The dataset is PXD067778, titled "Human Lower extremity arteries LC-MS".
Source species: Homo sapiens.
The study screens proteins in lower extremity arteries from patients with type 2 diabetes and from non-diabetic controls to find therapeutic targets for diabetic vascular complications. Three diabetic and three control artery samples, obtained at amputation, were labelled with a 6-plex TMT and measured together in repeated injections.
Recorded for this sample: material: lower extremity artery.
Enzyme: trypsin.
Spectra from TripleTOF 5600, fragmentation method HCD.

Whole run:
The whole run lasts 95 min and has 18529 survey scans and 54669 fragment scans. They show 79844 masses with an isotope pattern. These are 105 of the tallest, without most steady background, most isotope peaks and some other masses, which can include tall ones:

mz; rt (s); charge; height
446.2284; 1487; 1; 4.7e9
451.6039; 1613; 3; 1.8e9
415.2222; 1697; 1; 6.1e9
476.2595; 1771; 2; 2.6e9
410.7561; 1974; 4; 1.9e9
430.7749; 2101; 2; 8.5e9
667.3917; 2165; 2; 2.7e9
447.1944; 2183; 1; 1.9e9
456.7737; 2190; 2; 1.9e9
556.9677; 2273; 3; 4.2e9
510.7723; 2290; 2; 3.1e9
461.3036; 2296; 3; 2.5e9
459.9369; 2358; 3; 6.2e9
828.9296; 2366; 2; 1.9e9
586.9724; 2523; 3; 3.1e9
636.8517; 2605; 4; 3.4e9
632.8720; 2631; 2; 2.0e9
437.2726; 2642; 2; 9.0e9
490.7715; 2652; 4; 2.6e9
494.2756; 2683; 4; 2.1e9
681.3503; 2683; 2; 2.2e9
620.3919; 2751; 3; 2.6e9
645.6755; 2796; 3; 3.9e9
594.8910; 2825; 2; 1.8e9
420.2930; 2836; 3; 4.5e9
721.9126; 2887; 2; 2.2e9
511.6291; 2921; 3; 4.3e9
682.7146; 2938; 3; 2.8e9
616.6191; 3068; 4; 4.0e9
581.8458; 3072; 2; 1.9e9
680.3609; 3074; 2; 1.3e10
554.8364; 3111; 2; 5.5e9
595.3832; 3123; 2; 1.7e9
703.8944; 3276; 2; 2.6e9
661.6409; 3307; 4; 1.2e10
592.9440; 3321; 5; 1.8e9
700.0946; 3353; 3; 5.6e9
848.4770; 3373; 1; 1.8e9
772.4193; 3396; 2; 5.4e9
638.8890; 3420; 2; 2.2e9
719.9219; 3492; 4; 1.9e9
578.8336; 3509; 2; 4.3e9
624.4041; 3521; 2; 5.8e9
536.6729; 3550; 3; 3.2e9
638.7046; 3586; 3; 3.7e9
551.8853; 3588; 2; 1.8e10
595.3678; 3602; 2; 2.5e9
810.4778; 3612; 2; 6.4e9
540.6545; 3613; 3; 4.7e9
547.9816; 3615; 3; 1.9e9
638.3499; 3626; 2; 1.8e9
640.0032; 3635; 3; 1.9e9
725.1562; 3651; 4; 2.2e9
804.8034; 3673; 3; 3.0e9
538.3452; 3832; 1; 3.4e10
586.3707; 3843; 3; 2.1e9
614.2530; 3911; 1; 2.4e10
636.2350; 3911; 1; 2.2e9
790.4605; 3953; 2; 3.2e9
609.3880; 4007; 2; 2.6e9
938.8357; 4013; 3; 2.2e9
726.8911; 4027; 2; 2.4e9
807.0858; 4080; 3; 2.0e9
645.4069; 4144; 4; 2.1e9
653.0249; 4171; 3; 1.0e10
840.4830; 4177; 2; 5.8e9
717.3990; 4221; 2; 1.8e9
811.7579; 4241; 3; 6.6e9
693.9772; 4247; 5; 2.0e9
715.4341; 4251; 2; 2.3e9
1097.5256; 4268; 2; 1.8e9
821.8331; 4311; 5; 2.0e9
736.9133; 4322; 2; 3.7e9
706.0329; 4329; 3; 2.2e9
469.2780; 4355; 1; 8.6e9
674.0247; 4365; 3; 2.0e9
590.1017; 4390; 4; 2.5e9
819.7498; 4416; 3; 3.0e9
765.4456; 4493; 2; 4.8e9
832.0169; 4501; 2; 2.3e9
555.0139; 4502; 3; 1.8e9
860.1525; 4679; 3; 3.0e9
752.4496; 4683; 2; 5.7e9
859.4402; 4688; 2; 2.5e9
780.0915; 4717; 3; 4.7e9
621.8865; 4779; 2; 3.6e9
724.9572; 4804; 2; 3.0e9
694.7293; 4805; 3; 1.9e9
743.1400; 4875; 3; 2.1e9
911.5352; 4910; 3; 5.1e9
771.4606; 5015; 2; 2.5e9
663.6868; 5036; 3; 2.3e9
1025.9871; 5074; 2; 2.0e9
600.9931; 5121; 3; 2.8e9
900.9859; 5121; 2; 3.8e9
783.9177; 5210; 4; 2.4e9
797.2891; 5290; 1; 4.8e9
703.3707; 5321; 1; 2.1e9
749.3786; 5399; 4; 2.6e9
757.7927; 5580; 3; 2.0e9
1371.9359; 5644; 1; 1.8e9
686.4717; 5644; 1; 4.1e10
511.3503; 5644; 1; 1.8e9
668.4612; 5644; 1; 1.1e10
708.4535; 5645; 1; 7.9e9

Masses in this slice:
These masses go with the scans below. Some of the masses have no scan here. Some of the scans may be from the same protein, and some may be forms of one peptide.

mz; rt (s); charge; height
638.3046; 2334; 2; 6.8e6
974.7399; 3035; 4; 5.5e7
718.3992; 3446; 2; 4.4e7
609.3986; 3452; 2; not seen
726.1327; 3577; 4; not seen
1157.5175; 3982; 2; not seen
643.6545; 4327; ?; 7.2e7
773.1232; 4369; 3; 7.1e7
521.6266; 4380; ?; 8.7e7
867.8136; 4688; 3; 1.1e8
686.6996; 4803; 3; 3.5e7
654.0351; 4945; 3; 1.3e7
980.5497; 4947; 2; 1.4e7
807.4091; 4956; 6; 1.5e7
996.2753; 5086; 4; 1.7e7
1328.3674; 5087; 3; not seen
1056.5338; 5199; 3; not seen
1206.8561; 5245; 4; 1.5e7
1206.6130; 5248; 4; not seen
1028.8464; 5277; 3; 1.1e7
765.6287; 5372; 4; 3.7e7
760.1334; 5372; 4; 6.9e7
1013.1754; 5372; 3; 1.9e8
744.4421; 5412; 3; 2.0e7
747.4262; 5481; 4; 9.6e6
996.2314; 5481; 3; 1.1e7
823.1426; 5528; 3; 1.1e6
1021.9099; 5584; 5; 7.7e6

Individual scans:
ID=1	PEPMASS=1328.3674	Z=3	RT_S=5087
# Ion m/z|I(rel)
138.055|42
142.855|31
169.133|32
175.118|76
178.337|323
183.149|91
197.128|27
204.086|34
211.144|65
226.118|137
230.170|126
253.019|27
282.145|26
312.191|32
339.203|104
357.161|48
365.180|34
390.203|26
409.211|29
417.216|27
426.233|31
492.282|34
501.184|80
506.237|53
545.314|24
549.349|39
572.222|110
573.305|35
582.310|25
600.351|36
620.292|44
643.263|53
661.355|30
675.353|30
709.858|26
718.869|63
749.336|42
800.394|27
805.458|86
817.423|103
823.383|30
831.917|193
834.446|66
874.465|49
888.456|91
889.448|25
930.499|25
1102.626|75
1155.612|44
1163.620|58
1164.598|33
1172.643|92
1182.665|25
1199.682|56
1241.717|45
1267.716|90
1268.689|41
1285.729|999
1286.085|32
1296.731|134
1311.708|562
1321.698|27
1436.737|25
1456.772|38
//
Top hit: [TMT6plex]-C[Carbamidomethyl]TEEGK[TMT6plex]WSPELPVC[Carbamidomethyl]APIIC[Carbamidomethyl]PPPSIPTFATLR picked at isotope +1
Confidence: strong, 90%
Fragment matches:
175.118 → y1
230.170 → whole tag
282.145 → internal-PPS
312.191 → internal-IPT
357.161 → internal-PVC[Carbamidomethyl]
390.203 → b1
417.216 → internal-PTFA
492.282 → internal-PPPSI
573.305 → b6-H2O^2
582.310 → b6^2
600.351 → y11^2
620.292 → b3
675.353 → b7^2
709.858 → b8-H2O^2
718.869 → b8^2
749.336 → b4
805.458 → y7
831.917 → b10^2
888.456 → b11^2
1102.626 → y10
1163.620 → b6
1182.665 → y11-NH3
1199.682 → y11
1296.731 → y12
1436.737 → b8
1456.772 → y13

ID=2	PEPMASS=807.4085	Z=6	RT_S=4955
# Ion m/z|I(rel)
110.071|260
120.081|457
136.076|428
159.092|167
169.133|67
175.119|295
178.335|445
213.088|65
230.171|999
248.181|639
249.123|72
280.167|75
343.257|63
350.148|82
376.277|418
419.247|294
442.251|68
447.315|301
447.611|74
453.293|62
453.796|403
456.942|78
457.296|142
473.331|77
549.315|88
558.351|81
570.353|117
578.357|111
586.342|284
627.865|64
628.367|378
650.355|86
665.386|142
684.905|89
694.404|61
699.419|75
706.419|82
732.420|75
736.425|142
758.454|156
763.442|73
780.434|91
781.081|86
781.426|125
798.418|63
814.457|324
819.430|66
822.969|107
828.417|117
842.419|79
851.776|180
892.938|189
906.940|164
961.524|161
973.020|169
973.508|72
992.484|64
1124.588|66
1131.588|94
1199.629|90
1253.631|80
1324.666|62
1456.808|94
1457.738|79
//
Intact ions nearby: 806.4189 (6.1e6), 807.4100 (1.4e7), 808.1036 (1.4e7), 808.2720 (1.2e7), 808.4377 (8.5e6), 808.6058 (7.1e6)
Top hit: [TMT6plex]-LNEIDFYEAFM[Oxidation]EEPVTIPDK[TMT6plex]PNSEEEIVNFVEEHRR
Confidence: strong, 90%
Fragment matches:
110.071 → H immonium
120.081 → F immonium
136.076 → Y immonium
175.119 → y1
230.171 → whole tag
343.257 → b1
457.296 → b2
558.351 → a3
586.342 → b3
699.419 → b4
781.081 → y17^3
814.457 → b5
819.430 → y18^3
851.776 → y19^3
961.524 → b6
992.484 → y16^2
1124.588 → b7
1253.631 → b8
1324.666 → b9

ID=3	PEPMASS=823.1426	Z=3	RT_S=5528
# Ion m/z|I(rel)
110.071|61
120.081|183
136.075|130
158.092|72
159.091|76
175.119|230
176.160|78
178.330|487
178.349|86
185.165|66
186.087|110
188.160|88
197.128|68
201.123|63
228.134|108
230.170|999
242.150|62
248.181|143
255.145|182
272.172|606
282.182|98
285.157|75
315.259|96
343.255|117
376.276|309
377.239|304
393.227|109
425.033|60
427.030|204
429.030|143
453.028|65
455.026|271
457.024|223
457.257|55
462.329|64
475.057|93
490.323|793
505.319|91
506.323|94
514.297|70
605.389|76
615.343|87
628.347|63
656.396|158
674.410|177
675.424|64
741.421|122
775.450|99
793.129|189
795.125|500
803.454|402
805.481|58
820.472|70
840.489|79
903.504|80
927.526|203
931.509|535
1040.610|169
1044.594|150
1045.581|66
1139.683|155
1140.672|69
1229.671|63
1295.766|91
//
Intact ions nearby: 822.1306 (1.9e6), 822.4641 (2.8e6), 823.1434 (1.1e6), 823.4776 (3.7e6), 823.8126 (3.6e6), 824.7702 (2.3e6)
Top hit: [TMT6plex]-FLPSEQIQGVVISVINLEPR
Confidence: very strong, 99%
Fragment matches:
120.081 → F immonium
158.092 → y1-NH3
175.119 → y1
186.087 → internal-QG
201.123 → internal-IS
228.134 → internal-IN
230.170 → whole tag
242.150 → internal-QI
255.145 → y2-NH3
272.172 → y2
285.157 → internal-QGV
377.239 → b1
462.329 → a2
490.323 → b2
514.297 → y4
628.347 → y5
656.396 → b4-H2O
674.410 → b4
741.421 → y6
803.454 → b5
840.489 → y7
927.526 → y8
931.509 → b6
1040.610 → y9
1044.594 → b7
1139.683 → y10
1229.671 → b9
1295.766 → y12

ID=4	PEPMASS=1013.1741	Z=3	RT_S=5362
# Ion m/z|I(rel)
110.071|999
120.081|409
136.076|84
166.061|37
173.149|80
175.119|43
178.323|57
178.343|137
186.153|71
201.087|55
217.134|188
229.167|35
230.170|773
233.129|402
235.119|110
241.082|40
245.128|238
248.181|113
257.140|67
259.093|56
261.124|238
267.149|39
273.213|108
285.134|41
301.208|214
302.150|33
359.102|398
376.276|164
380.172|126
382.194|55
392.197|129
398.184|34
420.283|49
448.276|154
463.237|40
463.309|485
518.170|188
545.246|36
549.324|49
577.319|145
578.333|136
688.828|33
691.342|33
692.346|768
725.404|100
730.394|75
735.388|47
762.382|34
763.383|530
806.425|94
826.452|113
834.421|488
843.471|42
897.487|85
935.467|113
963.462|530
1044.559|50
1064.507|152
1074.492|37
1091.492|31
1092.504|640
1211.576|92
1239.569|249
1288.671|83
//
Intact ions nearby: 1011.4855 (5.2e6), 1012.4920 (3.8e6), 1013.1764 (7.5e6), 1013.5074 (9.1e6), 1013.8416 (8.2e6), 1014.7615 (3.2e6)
Top hit: [TMT6plex]-AFEDAAEEFHPYIPFFATFDSK[TMT6plex]
Confidence: very strong, 99%
Fragment matches:
110.071 → H immonium
120.081 → F immonium
136.076 → Y immonium
201.087 → internal-AE
217.134 → internal-PF-CO
230.170 → whole tag
233.129 → internal-PY-CO
235.119 → internal-HP
241.082 → internal-EE-H2O
245.128 → internal-PF
257.140 → internal-FH-CO
259.093 → internal-EE
261.124 → internal-PY
273.213 → a1
285.134 → internal-FH
301.208 → b1
376.276 → y1
392.197 → internal-PFF
398.184 → internal-HPY
420.283 → a2
448.276 → b2
463.237 → internal-PFFA
463.309 → y2
549.324 → a3
577.319 → b3
578.333 → y3
692.346 → b4
725.404 → y4
735.388 → a5
763.383 → b5
806.425 → a6
826.452 → y5
834.421 → b6
897.487 → y6
935.467 → a7
963.462 → b7
1044.559 → y7
1064.507 → a8
1074.492 → b8-H2O
1092.504 → b8
1211.576 → a9
1239.569 → b9
1288.671 → y9

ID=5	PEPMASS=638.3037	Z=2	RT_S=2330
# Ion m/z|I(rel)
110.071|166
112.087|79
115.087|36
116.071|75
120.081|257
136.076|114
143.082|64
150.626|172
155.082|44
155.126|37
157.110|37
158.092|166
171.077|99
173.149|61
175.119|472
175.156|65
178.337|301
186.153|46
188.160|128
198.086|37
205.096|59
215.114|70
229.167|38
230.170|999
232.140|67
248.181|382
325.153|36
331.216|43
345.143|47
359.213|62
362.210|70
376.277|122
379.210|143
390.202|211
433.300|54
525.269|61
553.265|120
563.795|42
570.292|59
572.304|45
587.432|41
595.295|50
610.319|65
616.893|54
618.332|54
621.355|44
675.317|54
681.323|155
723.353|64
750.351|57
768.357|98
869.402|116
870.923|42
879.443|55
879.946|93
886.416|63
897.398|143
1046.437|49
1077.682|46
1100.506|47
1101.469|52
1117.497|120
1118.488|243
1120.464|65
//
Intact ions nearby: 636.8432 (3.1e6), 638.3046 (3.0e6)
Top hit: [TMT6plex]-C[Carbamidomethyl]YQSEFGR
Confidence: very strong, 99%
Fragment matches:
112.087 → R-NH3 immonium
120.081 → F immonium
136.076 → Y immonium
157.110 → y1-H2O
158.092 → y1-NH3
175.119 → y1
215.114 → y2-NH3
230.170 → whole tag
232.140 → y2
345.143 → internal-QSE
362.210 → a1
379.210 → y3
390.202 → b1
525.269 → a2
553.265 → b2
681.323 → b3
723.353 → y6
750.351 → b4-H2O
768.357 → b4
869.402 → a5
886.416 → y7
897.398 → b5

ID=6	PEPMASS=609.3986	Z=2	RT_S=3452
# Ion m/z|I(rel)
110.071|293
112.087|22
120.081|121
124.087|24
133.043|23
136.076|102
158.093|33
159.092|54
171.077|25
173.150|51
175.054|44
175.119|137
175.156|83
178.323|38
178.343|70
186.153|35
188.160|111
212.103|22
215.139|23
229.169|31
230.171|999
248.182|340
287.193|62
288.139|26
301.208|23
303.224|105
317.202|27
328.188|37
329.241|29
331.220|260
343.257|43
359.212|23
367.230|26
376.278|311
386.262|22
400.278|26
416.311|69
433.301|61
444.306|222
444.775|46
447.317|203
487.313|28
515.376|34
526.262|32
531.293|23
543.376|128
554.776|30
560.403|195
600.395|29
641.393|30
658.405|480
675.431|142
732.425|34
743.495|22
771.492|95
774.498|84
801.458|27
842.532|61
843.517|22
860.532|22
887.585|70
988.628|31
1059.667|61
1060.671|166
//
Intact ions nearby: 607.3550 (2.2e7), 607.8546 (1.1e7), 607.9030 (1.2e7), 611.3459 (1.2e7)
Top hit: [TMT6plex]-TLVDIAK[TMT6plex]
Confidence: very strong, 98%
Fragment matches:
230.171 → whole tag
303.224 → a1
328.188 → internal-LVD
331.220 → b1
376.278 → y1
416.311 → a2
444.306 → b2
447.317 → y2
515.376 → a3
543.376 → b3
560.403 → y3
600.395 → precursor-H2O^2
658.405 → b4
675.431 → y4
743.495 → a5
771.492 → b5
774.498 → y5
842.532 → b6
887.585 → y6

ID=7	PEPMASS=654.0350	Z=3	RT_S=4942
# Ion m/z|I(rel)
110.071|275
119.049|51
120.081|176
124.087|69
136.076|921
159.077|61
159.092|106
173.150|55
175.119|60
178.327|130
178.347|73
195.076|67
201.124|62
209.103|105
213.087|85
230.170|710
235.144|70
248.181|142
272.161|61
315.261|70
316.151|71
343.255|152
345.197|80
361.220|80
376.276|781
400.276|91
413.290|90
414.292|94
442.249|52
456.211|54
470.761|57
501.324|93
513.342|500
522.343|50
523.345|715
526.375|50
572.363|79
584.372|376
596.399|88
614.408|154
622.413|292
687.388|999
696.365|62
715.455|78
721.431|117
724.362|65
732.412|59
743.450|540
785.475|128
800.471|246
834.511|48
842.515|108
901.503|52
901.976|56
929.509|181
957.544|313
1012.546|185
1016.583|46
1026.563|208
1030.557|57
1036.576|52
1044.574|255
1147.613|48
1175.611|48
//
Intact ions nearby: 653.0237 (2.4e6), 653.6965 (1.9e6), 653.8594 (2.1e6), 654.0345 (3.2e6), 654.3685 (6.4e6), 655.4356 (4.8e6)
Top hit: [TMT6plex]-LGLTEVDSMYVFK[TMT6plex]
Confidence: very strong, 98%
Fragment matches:
120.081 → F immonium
136.076 → Y immonium
230.170 → whole tag
272.161 → internal-GLT
315.261 → a1
343.255 → b1
376.276 → y1
400.276 → b2
523.345 → y2
596.399 → b4-H2O
614.408 → b4
622.413 → y3
715.455 → a5
743.450 → b5
785.475 → y4
842.515 → b6
957.544 → b7
1016.583 → a8
1026.563 → b8-H2O
1044.574 → b8
1175.611 → b9

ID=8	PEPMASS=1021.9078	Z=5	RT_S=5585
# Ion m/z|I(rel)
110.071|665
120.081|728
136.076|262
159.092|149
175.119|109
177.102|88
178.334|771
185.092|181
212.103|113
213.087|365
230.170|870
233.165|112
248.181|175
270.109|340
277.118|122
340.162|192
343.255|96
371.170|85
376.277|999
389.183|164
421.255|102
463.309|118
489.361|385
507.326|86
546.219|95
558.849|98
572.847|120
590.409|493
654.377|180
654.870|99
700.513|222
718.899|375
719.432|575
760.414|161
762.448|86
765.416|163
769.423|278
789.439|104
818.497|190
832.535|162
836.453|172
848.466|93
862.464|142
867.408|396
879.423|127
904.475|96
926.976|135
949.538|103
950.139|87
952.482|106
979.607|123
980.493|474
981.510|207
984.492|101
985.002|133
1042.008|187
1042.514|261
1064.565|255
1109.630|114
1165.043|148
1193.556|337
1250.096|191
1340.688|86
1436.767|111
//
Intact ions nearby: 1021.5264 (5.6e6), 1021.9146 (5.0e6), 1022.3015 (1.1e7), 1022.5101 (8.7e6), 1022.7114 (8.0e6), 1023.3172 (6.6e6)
Top hit: [TMT6plex]-LK[TMT6plex]PESMYETWEDDMDGIHIVAFAEEADPDGFEFLETLK[TMT6plex]
Confidence: very strong, 99%
Fragment matches:
110.071 → H immonium
120.081 → F immonium
136.076 → Y immonium
159.092 → W immonium
185.092 → internal-DP-CO
213.087 → internal-DP
230.170 → whole tag
270.109 → internal-PDG
277.118 → internal-FE
343.255 → b1
376.277 → y1
421.255 → internal-GIHI
489.361 → y2
507.326 → b5^2
546.219 → internal-ETWE
572.847 → b6^2
590.409 → y3
654.377 → b7^2
700.513 → b2
718.899 → b8^2
760.414 → b9-H2O^2
769.423 → b9^2
832.535 → y5
862.464 → b10^2
879.423 → b18^3
926.976 → b11^2
950.139 → b20^3
979.607 → y6
984.492 → b12^2
985.002 → b12^2 M+1
1042.008 → b13^2
1042.514 → b13^2 M+1
1165.043 → b15^2
1193.556 → b16^2
1250.096 → b17^2

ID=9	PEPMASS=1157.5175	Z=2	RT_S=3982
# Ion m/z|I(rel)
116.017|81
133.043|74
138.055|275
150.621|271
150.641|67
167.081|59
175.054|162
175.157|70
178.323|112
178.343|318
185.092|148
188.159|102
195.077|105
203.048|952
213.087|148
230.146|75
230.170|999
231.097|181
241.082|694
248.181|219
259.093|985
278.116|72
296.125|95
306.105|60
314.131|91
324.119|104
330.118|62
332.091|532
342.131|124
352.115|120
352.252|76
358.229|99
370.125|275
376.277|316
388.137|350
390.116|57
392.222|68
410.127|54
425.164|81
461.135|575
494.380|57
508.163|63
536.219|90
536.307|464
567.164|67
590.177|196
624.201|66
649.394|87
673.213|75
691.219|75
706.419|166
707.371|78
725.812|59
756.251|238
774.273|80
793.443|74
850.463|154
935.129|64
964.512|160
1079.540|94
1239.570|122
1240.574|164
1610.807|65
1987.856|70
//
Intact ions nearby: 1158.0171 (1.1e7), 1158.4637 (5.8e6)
Top hit: [Acetyl]-C[Carbamidomethyl]EEETTALVC[Carbamidomethyl]DNGSGLC[Carbamidomethyl]K[TMT6plex]
Confidence: very strong, 99%
Fragment matches:
133.043 → C(cam) immonium
175.054 → a1
203.048 → b1
230.170 → whole tag
332.091 → b2
370.125 → internal-EEE-H2O
376.277 → y1
388.137 → internal-EEE
461.135 → b3
536.307 → y2
590.177 → b4
649.394 → y3
673.213 → b5-H2O
691.219 → b5
706.419 → y4
774.273 → b6-H2O
793.443 → y5
850.463 → y6
964.512 → y7
1079.540 → y8
1239.570 → y9
1240.574 → y9 M+1

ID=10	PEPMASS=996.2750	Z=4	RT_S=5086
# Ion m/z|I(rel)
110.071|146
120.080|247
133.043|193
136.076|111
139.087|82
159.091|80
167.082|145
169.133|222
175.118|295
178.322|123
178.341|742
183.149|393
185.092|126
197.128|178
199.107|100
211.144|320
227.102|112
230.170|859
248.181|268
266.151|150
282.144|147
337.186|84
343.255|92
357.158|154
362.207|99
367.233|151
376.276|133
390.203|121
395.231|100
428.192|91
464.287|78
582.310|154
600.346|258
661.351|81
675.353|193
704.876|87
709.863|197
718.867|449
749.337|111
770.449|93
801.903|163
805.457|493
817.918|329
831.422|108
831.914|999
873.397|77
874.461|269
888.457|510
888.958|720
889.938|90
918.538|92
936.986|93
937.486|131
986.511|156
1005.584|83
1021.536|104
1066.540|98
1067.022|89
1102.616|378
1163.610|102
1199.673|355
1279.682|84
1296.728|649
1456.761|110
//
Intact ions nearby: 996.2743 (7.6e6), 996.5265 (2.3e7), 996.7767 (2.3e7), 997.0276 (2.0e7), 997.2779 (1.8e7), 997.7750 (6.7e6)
Top hit: [TMT6plex]-C[Carbamidomethyl]TEEGK[TMT6plex]WSPELPVC[Carbamidomethyl]APIIC[Carbamidomethyl]PPPSIPTFATLR
Confidence: very strong, 99%
Fragment matches:
120.080 → F immonium
133.043 → C(cam) immonium
159.091 → W immonium
167.082 → internal-SP-H2O
169.133 → internal-PV-CO
175.118 → y1
183.149 → internal-LP-CO
185.092 → internal-SP
197.128 → internal-PV
199.107 → internal-PT
211.144 → internal-LP
227.102 → internal-PE
230.170 → whole tag
282.144 → internal-PPS
357.158 → internal-PVC[Carbamidomethyl]
362.207 → a1
390.203 → b1
395.231 → internal-PPSI
582.310 → b6^2
600.346 → y11^2
675.353 → b7^2
709.863 → b8-H2O^2
718.867 → b8^2
749.337 → b4
805.457 → y7
831.914 → b10^2
888.457 → b11^2
888.958 → b11^2 M+1
918.538 → y8
936.986 → b12^2
937.486 → b12^2 M+1
986.511 → b13^2
1005.584 → y9
1066.540 → b14^2
1102.616 → y10
1163.610 → b6
1199.673 → y11
1279.682 → y12-NH3
1296.728 → y12
1456.761 → y13

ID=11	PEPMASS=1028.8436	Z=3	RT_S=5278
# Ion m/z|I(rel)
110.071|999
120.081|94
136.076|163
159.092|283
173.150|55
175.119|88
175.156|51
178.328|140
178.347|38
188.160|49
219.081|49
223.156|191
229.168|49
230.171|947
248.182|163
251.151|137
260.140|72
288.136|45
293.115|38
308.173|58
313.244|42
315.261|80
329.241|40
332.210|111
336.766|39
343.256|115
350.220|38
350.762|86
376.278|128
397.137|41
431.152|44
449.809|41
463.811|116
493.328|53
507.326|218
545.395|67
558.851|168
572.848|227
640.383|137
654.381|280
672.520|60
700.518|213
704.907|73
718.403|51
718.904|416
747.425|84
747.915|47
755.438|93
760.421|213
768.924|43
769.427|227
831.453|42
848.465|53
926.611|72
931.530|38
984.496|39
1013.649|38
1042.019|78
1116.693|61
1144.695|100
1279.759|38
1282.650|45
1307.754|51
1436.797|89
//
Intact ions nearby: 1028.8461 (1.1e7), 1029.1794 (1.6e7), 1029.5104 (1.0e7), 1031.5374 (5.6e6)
Compared with scan 8, the neutral mass is about 2020.99 Da lighter. Recurring here: that scan's b2, b5^2, b6^2, b7^2, b8^2, b9^2, b12^2 and b13^2.
Top hit: [TMT6plex]-LK[TMT6plex]PESMYETWEDDMDGIHIVAF
Confidence: very strong, 99%
Fragment matches:
110.071 → H immonium
120.081 → F immonium
136.076 → Y immonium
159.092 → W immonium
219.081 → internal-SM
223.156 → internal-IH-CO
230.171 → whole tag
251.151 → internal-IH
260.140 → internal-TW-CO
288.136 → internal-TW
293.115 → internal-YE
308.173 → internal-GIH
315.261 → a1
343.256 → b1
350.220 → y6^2
350.762 → b2^2
463.811 → b4^2
507.326 → b5^2
572.848 → b6^2
654.381 → b7^2
672.520 → a2
700.518 → b2
718.904 → b8^2
760.421 → b9-H2O^2
769.427 → b9^2
926.611 → b4
984.496 → b12^2
1013.649 → b5
1042.019 → b13^2
1116.693 → a6
1144.695 → b6
1279.759 → a7
1307.754 → b7
1436.797 → b8

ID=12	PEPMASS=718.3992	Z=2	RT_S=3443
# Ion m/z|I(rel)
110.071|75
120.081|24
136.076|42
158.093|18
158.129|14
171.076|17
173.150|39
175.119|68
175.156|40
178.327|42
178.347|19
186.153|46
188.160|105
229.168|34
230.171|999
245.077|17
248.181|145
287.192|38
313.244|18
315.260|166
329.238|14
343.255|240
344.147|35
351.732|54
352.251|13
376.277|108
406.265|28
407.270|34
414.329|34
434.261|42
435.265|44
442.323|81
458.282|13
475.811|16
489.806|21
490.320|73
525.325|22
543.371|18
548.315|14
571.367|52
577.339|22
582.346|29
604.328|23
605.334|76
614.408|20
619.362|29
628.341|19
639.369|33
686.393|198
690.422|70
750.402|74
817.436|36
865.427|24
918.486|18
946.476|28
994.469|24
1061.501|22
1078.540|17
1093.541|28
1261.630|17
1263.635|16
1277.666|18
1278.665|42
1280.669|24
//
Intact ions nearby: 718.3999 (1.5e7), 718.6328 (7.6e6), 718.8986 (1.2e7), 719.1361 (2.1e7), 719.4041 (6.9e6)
Top hit: [TMT6plex]-LVEDMENK[TMT6plex]
Confidence: very strong, 99%
Fragment matches:
230.171 → whole tag
315.260 → a1
343.255 → b1
344.147 → internal-VED
376.277 → y1
414.329 → a2
442.323 → b2
490.320 → y2
543.371 → a3
571.367 → b3
619.362 → y3
686.393 → b4
750.402 → y4
817.436 → b5
865.427 → y5
918.486 → a6
946.476 → b6
994.469 → y6
1093.541 → y7

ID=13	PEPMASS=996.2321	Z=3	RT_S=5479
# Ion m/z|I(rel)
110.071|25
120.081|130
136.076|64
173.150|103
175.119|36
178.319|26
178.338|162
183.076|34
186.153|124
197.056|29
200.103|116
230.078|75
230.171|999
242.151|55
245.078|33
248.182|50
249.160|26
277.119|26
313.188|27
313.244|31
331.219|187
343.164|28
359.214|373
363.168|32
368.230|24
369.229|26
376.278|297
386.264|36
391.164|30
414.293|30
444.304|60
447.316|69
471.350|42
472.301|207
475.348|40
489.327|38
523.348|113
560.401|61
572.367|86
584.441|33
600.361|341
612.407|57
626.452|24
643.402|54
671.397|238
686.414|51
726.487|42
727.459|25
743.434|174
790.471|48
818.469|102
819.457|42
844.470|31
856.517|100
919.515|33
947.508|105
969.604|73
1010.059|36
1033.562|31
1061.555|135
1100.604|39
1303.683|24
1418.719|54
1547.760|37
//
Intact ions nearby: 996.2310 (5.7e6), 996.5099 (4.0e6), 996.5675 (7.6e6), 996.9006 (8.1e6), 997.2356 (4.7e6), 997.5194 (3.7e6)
Top hit: [TMT6plex]-ELQAFENIEDEIK[TMT6plex]LIGYFK[TMT6plex]
Confidence: very strong, 99%
Fragment matches:
120.081 → F immonium
136.076 → Y immonium
200.103 → internal-QA
230.171 → whole tag
242.151 → internal-LQ
245.078 → internal-ED
277.119 → internal-FE
313.188 → internal-LQA
331.219 → a1
359.214 → b1
376.278 → y1
391.164 → internal-FEN
444.304 → a2
471.350 → internal-IK[TMT6plex]
472.301 → b2
523.348 → y2
572.367 → a3
584.441 → internal-IK[TMT6plex]L
600.361 → b3
643.402 → a4
671.397 → b4
686.414 → y3
743.434 → y4
790.471 → a5
818.469 → b5
856.517 → y5
919.515 → a6
947.508 → b6
969.604 → y6
1033.562 → a7
1061.555 → b7
1303.683 → b9
1418.719 → b10
1547.760 → b11

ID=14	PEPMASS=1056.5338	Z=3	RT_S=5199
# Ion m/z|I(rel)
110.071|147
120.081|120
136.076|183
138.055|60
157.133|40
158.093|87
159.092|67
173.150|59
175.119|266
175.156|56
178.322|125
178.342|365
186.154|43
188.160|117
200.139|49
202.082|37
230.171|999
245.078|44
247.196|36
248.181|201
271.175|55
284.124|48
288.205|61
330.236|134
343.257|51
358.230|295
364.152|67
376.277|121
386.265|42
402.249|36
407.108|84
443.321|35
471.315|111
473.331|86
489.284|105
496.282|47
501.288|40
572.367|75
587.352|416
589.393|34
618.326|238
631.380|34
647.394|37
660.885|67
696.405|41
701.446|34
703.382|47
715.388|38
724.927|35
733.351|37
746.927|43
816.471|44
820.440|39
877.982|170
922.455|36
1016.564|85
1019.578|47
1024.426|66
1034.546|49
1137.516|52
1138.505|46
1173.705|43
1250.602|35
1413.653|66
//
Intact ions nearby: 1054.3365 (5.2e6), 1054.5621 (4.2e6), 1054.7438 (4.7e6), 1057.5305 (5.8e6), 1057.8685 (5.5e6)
Top hit: [TMT6plex]-QITK[TMT6plex]EDFATFDYILC[Carbamidomethyl]MDESNLR
Confidence: very strong, 99%
Fragment matches:
120.081 → F immonium
136.076 → Y immonium
158.093 → y1-NH3
175.119 → y1
202.082 → internal-SN
230.171 → whole tag
245.078 → internal-ED
271.175 → y2-NH3
288.205 → y2
330.236 → a1
358.230 → b1
364.152 → internal-TFD
402.249 → y3
407.108 → internal-C[Carbamidomethyl]MD
443.321 → a2
471.315 → b2
489.284 → y4
572.367 → b3
587.352 → b6^2
618.326 → y5
660.885 → b7^2
696.405 → b8^2
701.446 → internal-ITK[TMT6plex]E
703.382 → internal-TK[TMT6plex]ED
733.351 → y6
746.927 → b9^2
877.982 → b11^2
1024.426 → y8
1137.516 → y9
1173.705 → b6
1250.602 → y10
1413.653 → y11

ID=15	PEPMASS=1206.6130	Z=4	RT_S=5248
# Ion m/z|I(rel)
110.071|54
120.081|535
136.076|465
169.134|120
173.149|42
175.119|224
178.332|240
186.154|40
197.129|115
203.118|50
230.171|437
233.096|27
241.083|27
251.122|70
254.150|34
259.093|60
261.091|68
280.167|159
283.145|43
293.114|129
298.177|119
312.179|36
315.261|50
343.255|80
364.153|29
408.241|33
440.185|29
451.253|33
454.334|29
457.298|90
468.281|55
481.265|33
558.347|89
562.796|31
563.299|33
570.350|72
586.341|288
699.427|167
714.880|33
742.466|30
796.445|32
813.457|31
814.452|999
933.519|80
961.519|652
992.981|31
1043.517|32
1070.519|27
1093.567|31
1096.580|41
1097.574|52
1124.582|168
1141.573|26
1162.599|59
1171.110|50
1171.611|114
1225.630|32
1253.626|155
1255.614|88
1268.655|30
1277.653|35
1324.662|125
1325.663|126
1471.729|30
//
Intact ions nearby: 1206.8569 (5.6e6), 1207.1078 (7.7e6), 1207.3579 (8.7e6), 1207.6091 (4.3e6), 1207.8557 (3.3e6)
Compared with scan 2, the neutral mass is about 15.98 Da lighter. The peaks in common include scan 2's b3, b4, b5, b6, b7, b8, b9 and y1.
Top hit: [TMT6plex]-LNEIDFYEAFMEEPVTIPDK[TMT6plex]PNSEEEIVNFVEEHRR
Confidence: strong, 90%
Fragment matches:
110.071 → H immonium
120.081 → F immonium
136.076 → Y immonium
169.134 → internal-PV-CO
175.119 → y1
197.129 → internal-PV
230.171 → whole tag
233.096 → internal-ME-CO
241.083 → internal-EE-H2O
259.093 → internal-EE
261.091 → internal-ME
280.167 → internal-PVT-H2O
293.114 → internal-YE
298.177 → internal-PVT
315.261 → a1
343.255 → b1
364.153 → internal-YEA
440.185 → internal-FYE
451.253 → y3-NH3
457.298 → b2
468.281 → y3
558.347 → a3
570.350 → internal-PDK[TMT6plex]
586.341 → b3
699.427 → b4
796.445 → b5-H2O
814.452 → b5
961.519 → b6
1124.582 → b7
1162.599 → y17-NH3^2
1171.110 → y17^2
1171.611 → y17^2 M+1
1225.630 → a8
1253.626 → b8
1324.662 → b9
1325.663 → b9 M+1
1471.729 → b10

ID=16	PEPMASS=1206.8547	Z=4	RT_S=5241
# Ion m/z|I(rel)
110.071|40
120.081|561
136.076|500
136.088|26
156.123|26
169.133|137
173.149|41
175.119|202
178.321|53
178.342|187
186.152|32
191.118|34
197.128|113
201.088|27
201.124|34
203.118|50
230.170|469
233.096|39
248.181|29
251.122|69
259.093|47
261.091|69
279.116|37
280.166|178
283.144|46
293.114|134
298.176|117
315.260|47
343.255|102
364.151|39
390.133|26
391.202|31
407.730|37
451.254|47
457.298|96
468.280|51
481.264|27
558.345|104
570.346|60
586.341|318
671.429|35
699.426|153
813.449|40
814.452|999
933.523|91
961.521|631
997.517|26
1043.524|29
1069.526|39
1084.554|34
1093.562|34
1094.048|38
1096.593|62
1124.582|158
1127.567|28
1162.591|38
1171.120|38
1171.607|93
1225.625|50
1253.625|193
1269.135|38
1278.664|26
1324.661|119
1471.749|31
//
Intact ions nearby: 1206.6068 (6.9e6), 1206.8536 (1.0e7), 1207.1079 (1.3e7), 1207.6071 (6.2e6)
Top hit: [TMT6plex]-LNEIDFYEAFMEEPVTIPDK[TMT6plex]PNSEEEIVNFVEEHRR picked at isotope +1
Confidence: weak, 45%
Not ruled out: [TMT6plex]-LNEIDFYEAFMEEPVTIPDK[TMT6plex]PN[Deamidated]SEEEIVNFVEEHRR, very weak, 25%; [TMT6plex]-LNEIDFYEAFMEEPVTIPDK[TMT6plex]PNSEEEIVN[Deamidated]FVEEHRR, very weak, 10%
Fragment matches under the best match:
110.071 → H immonium
120.081 → F immonium
136.076 → Y immonium
169.133 → internal-PV-CO
175.119 → y1
197.128 → internal-PV
201.088 → internal-EA
201.124 → internal-VT
230.170 → whole tag
233.096 → internal-ME-CO
251.122 → internal-FM-CO
259.093 → internal-EE
261.091 → internal-ME
279.116 → internal-FM
280.166 → internal-PVT-H2O
293.114 → internal-YE
298.176 → internal-PVT
315.260 → a1
343.255 → b1
364.151 → internal-YEA
390.133 → internal-MEE
451.254 → y3-NH3
457.298 → b2
468.280 → y3
558.345 → a3
570.346 → internal-PDK[TMT6plex]
586.341 → b3
671.429 → a4
699.426 → b4
814.452 → b5
933.523 → a6
961.521 → b6
1069.526 → y8-NH3
1096.593 → a7
1124.582 → b7
1162.591 → y17-NH3^2
1171.120 → y17^2
1225.625 → a8
1253.625 → b8
1324.661 → b9

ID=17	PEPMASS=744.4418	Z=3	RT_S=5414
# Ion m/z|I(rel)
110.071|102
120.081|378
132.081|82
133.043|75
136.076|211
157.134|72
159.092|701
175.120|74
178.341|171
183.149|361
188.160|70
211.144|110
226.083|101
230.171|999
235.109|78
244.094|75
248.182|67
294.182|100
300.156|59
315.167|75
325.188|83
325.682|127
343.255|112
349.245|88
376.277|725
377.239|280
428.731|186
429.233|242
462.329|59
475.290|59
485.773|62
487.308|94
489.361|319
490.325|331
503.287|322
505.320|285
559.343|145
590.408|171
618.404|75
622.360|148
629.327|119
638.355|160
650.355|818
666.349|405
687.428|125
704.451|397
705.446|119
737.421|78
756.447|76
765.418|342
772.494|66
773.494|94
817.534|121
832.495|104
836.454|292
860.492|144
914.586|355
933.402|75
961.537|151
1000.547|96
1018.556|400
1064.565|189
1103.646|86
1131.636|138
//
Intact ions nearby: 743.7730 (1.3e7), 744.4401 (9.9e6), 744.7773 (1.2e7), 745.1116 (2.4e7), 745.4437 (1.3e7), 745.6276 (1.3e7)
Top hit: [TMT6plex]-FIC[Carbamidomethyl]PLTGLWPINTLK[TMT6plex]
Confidence: very strong, 99%
Fragment matches:
120.081 → F immonium
133.043 → C(cam) immonium
159.092 → W immonium
183.149 → internal-PL-CO
211.144 → internal-PL
230.171 → whole tag
325.188 → internal-PIN
349.245 → a1
376.277 → y1
377.239 → b1
462.329 → a2
489.361 → y2
490.325 → b2
590.408 → y3
622.360 → a3
650.355 → b3
687.428 → y4-NH3
704.451 → y4
817.534 → y5
832.495 → a5
860.492 → b5
914.586 → y6
961.537 → b6
1000.547 → b7-H2O
1018.556 → b7
1103.646 → a8
1131.636 → b8

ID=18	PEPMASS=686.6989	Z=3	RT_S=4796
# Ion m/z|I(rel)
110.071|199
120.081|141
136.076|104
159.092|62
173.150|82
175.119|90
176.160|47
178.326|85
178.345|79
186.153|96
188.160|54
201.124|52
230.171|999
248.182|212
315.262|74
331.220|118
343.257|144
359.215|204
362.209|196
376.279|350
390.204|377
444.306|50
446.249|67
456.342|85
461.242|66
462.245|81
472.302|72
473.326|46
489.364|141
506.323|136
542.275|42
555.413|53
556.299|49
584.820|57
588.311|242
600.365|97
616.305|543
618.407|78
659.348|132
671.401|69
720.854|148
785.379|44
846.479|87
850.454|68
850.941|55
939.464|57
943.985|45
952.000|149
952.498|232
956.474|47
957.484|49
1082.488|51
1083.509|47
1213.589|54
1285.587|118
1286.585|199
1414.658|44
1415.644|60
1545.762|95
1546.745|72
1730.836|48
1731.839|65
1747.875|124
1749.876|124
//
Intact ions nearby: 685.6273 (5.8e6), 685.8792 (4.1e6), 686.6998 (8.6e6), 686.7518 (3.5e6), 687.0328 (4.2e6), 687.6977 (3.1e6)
Against scan 13, the neutral mass is about 928.60 Da lighter. Recurring here: that scan's b1, b2, b3, b4 and y1.
Top hit: [TMT6plex]-ELQAFENIEDEIK[TMT6plex] plus a sodium ion in place of a proton (+21.982 Da), site not determined
Confidence: strong, 90%
Fragment matches:
120.081 → F immonium
230.171 → whole tag
331.220 → a1
359.215 → b1
376.279 → y1
444.306 → a2
472.302 → b2
489.364 → y2
600.365 → b3
618.407 → y3
671.401 → b4
785.379 → y11-NH3^2
850.454 → y12^2

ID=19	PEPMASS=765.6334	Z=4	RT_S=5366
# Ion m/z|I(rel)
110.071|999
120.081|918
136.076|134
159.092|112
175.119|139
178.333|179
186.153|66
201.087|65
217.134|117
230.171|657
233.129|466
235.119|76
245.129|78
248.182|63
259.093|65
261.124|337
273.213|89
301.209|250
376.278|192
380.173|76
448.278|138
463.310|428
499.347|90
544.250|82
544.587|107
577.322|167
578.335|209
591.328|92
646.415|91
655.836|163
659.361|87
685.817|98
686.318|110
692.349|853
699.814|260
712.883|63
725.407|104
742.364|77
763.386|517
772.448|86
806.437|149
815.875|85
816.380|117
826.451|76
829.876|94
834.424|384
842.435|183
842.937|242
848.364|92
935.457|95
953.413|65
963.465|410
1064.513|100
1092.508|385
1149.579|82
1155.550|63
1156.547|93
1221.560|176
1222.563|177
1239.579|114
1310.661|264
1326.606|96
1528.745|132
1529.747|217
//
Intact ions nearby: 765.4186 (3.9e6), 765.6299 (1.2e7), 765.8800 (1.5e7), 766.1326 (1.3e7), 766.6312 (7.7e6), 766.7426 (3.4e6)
Top hit: none found

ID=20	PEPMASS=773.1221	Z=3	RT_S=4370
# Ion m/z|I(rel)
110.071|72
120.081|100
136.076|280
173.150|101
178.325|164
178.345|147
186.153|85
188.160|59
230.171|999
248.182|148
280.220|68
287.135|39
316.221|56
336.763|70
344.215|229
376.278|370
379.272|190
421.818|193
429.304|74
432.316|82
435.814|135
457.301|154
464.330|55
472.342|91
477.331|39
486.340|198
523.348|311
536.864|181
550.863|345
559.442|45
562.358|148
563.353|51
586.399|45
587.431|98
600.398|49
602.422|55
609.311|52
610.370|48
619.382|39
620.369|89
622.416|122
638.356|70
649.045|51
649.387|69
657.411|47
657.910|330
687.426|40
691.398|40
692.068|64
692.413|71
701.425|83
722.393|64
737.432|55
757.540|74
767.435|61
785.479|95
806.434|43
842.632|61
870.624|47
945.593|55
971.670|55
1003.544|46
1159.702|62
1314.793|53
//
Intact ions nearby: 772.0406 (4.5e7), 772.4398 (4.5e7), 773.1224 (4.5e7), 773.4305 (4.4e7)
Relative to scan 7, this peptide measures about 357.26 Da heavier. The peaks in common include scan 7's y1, y2, y3 and y4. Moved by the same mass: scan 7's b2 to 757.540 (b3 here), b4 to 971.670 (b5 here).
Top hit: [TMT6plex]-K[TMT6plex]LGLTEVDSMYVFK[TMT6plex]
Confidence: very strong, 99%
Fragment matches:
120.081 → F immonium
136.076 → Y immonium
230.171 → whole tag
376.278 → y1
379.272 → b3^2
435.814 → b4^2
477.331 → b5-H2O^2
486.340 → b5^2
523.348 → y2
550.863 → b6^2
559.442 → a1
587.431 → b1
600.398 → b7^2
622.416 → y3
657.910 → b8^2
692.413 → b9-H2O^2
701.425 → b9^2
757.540 → b3
785.479 → y4
842.632 → a4
870.624 → b4
971.670 → b5
1003.544 → y6

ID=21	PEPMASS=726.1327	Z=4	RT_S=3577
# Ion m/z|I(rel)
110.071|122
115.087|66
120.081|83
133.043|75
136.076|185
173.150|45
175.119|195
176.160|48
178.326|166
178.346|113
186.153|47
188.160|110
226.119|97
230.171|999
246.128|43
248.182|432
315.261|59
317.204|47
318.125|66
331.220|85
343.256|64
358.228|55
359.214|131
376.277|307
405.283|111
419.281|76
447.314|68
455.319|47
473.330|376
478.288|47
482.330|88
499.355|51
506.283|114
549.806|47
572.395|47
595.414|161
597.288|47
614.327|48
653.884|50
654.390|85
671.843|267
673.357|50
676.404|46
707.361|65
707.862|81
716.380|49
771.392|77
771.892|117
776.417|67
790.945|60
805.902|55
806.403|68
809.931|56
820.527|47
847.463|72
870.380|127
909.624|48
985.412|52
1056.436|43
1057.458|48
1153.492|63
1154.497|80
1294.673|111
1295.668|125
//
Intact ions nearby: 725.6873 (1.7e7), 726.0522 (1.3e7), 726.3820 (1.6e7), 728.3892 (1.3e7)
Top hit: [TMT6plex]-K[TMT6plex]C[Carbamidomethyl]SYTEDAQC[Carbamidomethyl]IDGTIEVPK[TMT6plex]
Confidence: strong, 90%
Fragment matches:
133.043 → C(cam) immonium
136.076 → Y immonium
230.171 → whole tag
376.277 → y1
455.319 → y2-H2O
473.330 → y2
478.288 → y7-NH3^2
549.806 → b5^2
572.395 → y3
614.327 → b6^2
671.843 → b7^2
707.361 → b8^2
707.862 → b8^2 M+1
771.392 → b9^2
771.892 → b9^2 M+1
Likely also present: [TMT6plex]-LRLPQVSPADSGEYVC[Carbamidomethyl]R, 3+, precursor 726.05. Ions: y1 175.119, b2 499.355, y4 597.288, y7 870.380, y8 985.412, y10 1153.492

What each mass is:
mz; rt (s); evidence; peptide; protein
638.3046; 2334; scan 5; [TMT6plex]-C[Carbamidomethyl]YQSEFGR; ANXA7
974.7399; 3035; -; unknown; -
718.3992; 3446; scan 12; [TMT6plex]-LVEDMENK[TMT6plex]; CAPZB
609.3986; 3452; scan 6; [TMT6plex]-TLVDIAK[TMT6plex]; CCT7 (or a close relative)
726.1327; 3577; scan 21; [TMT6plex]-K[TMT6plex]C[Carbamidomethyl]SYTEDAQC[Carbamidomethyl]IDGTIEVPK[TMT6plex]; APOH
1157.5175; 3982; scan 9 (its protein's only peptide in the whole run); [Acetyl]-C[Carbamidomethyl]EEETTALVC[Carbamidomethyl]DNGSGLC[Carbamidomethyl]K[TMT6plex]; ACTG2 (rests on one peptide)
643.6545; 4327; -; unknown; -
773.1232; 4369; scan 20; [TMT6plex]-K[TMT6plex]LGLTEVDSMYVFK[TMT6plex]; CASQ1
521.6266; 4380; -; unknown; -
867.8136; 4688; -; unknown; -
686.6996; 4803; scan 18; [TMT6plex]-ELQAFENIEDEIK[TMT6plex] + a sodium ion in place of a proton (+21.982 Da) (site open); CASQ1
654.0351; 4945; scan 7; [TMT6plex]-LGLTEVDSMYVFK[TMT6plex]; CASQ1
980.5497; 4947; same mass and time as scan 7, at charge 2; [TMT6plex]-LGLTEVDSMYVFK[TMT6plex]; CASQ1
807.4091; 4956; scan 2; [TMT6plex]-LNEIDFYEAFM[Oxidation]EEPVTIPDK[TMT6plex]PNSEEEIVNFVEEHRR; CASQ1
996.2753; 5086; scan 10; [TMT6plex]-C[Carbamidomethyl]TEEGK[TMT6plex]WSPELPVC[Carbamidomethyl]APIIC[Carbamidomethyl]PPPSIPTFATLR; APOH
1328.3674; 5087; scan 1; [TMT6plex]-C[Carbamidomethyl]TEEGK[TMT6plex]WSPELPVC[Carbamidomethyl]APIIC[Carbamidomethyl]PPPSIPTFATLR picked at isotope +1; APOH
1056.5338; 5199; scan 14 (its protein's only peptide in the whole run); [TMT6plex]-QITK[TMT6plex]EDFATFDYILC[Carbamidomethyl]MDESNLR; ACP1 (rests on one peptide)
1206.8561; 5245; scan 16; [TMT6plex]-LNEIDFYEAFMEEPVTIPDK[TMT6plex]PNSEEEIVNFVEEHRR picked at isotope +1 (only a guess); CASQ1, if the peptide is right
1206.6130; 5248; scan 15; [TMT6plex]-LNEIDFYEAFMEEPVTIPDK[TMT6plex]PNSEEEIVNFVEEHRR; CASQ1
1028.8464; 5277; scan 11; [TMT6plex]-LK[TMT6plex]PESMYETWEDDMDGIHIVAF; CASQ1
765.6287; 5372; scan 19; unknown; -
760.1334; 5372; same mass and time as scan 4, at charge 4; [TMT6plex]-AFEDAAEEFHPYIPFFATFDSK[TMT6plex]; CASQ1
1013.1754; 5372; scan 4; [TMT6plex]-AFEDAAEEFHPYIPFFATFDSK[TMT6plex]; CASQ1
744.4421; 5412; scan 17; [TMT6plex]-FIC[Carbamidomethyl]PLTGLWPINTLK[TMT6plex]; APOH
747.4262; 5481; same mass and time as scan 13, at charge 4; [TMT6plex]-ELQAFENIEDEIK[TMT6plex]LIGYFK[TMT6plex]; CASQ1
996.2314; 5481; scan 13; [TMT6plex]-ELQAFENIEDEIK[TMT6plex]LIGYFK[TMT6plex]; CASQ1
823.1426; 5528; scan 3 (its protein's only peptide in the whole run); [TMT6plex]-FLPSEQIQGVVISVINLEPR; CILP (rests on one peptide)
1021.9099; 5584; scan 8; [TMT6plex]-LK[TMT6plex]PESMYETWEDDMDGIHIVAFAEEADPDGFEFLETLK[TMT6plex]; CASQ1

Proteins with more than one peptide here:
- Scans 1, 10, 17 and 21: 3 peptides of Beta-2-glycoprotein 1 (APOH, P02749). These scans cover residues 64-78, 124-154 and 306-324 of its 345 residues.
- Scans 2, 4, 7, 8, 11, 13, 15, 18 and 20: 8 peptides of Calsequestrin-1 (CASQ1, P31415). These scans cover residues 120-133, 169-187, 196-217, 226-261 and 267-304 of its 396 residues. Scan 16 may belong here too.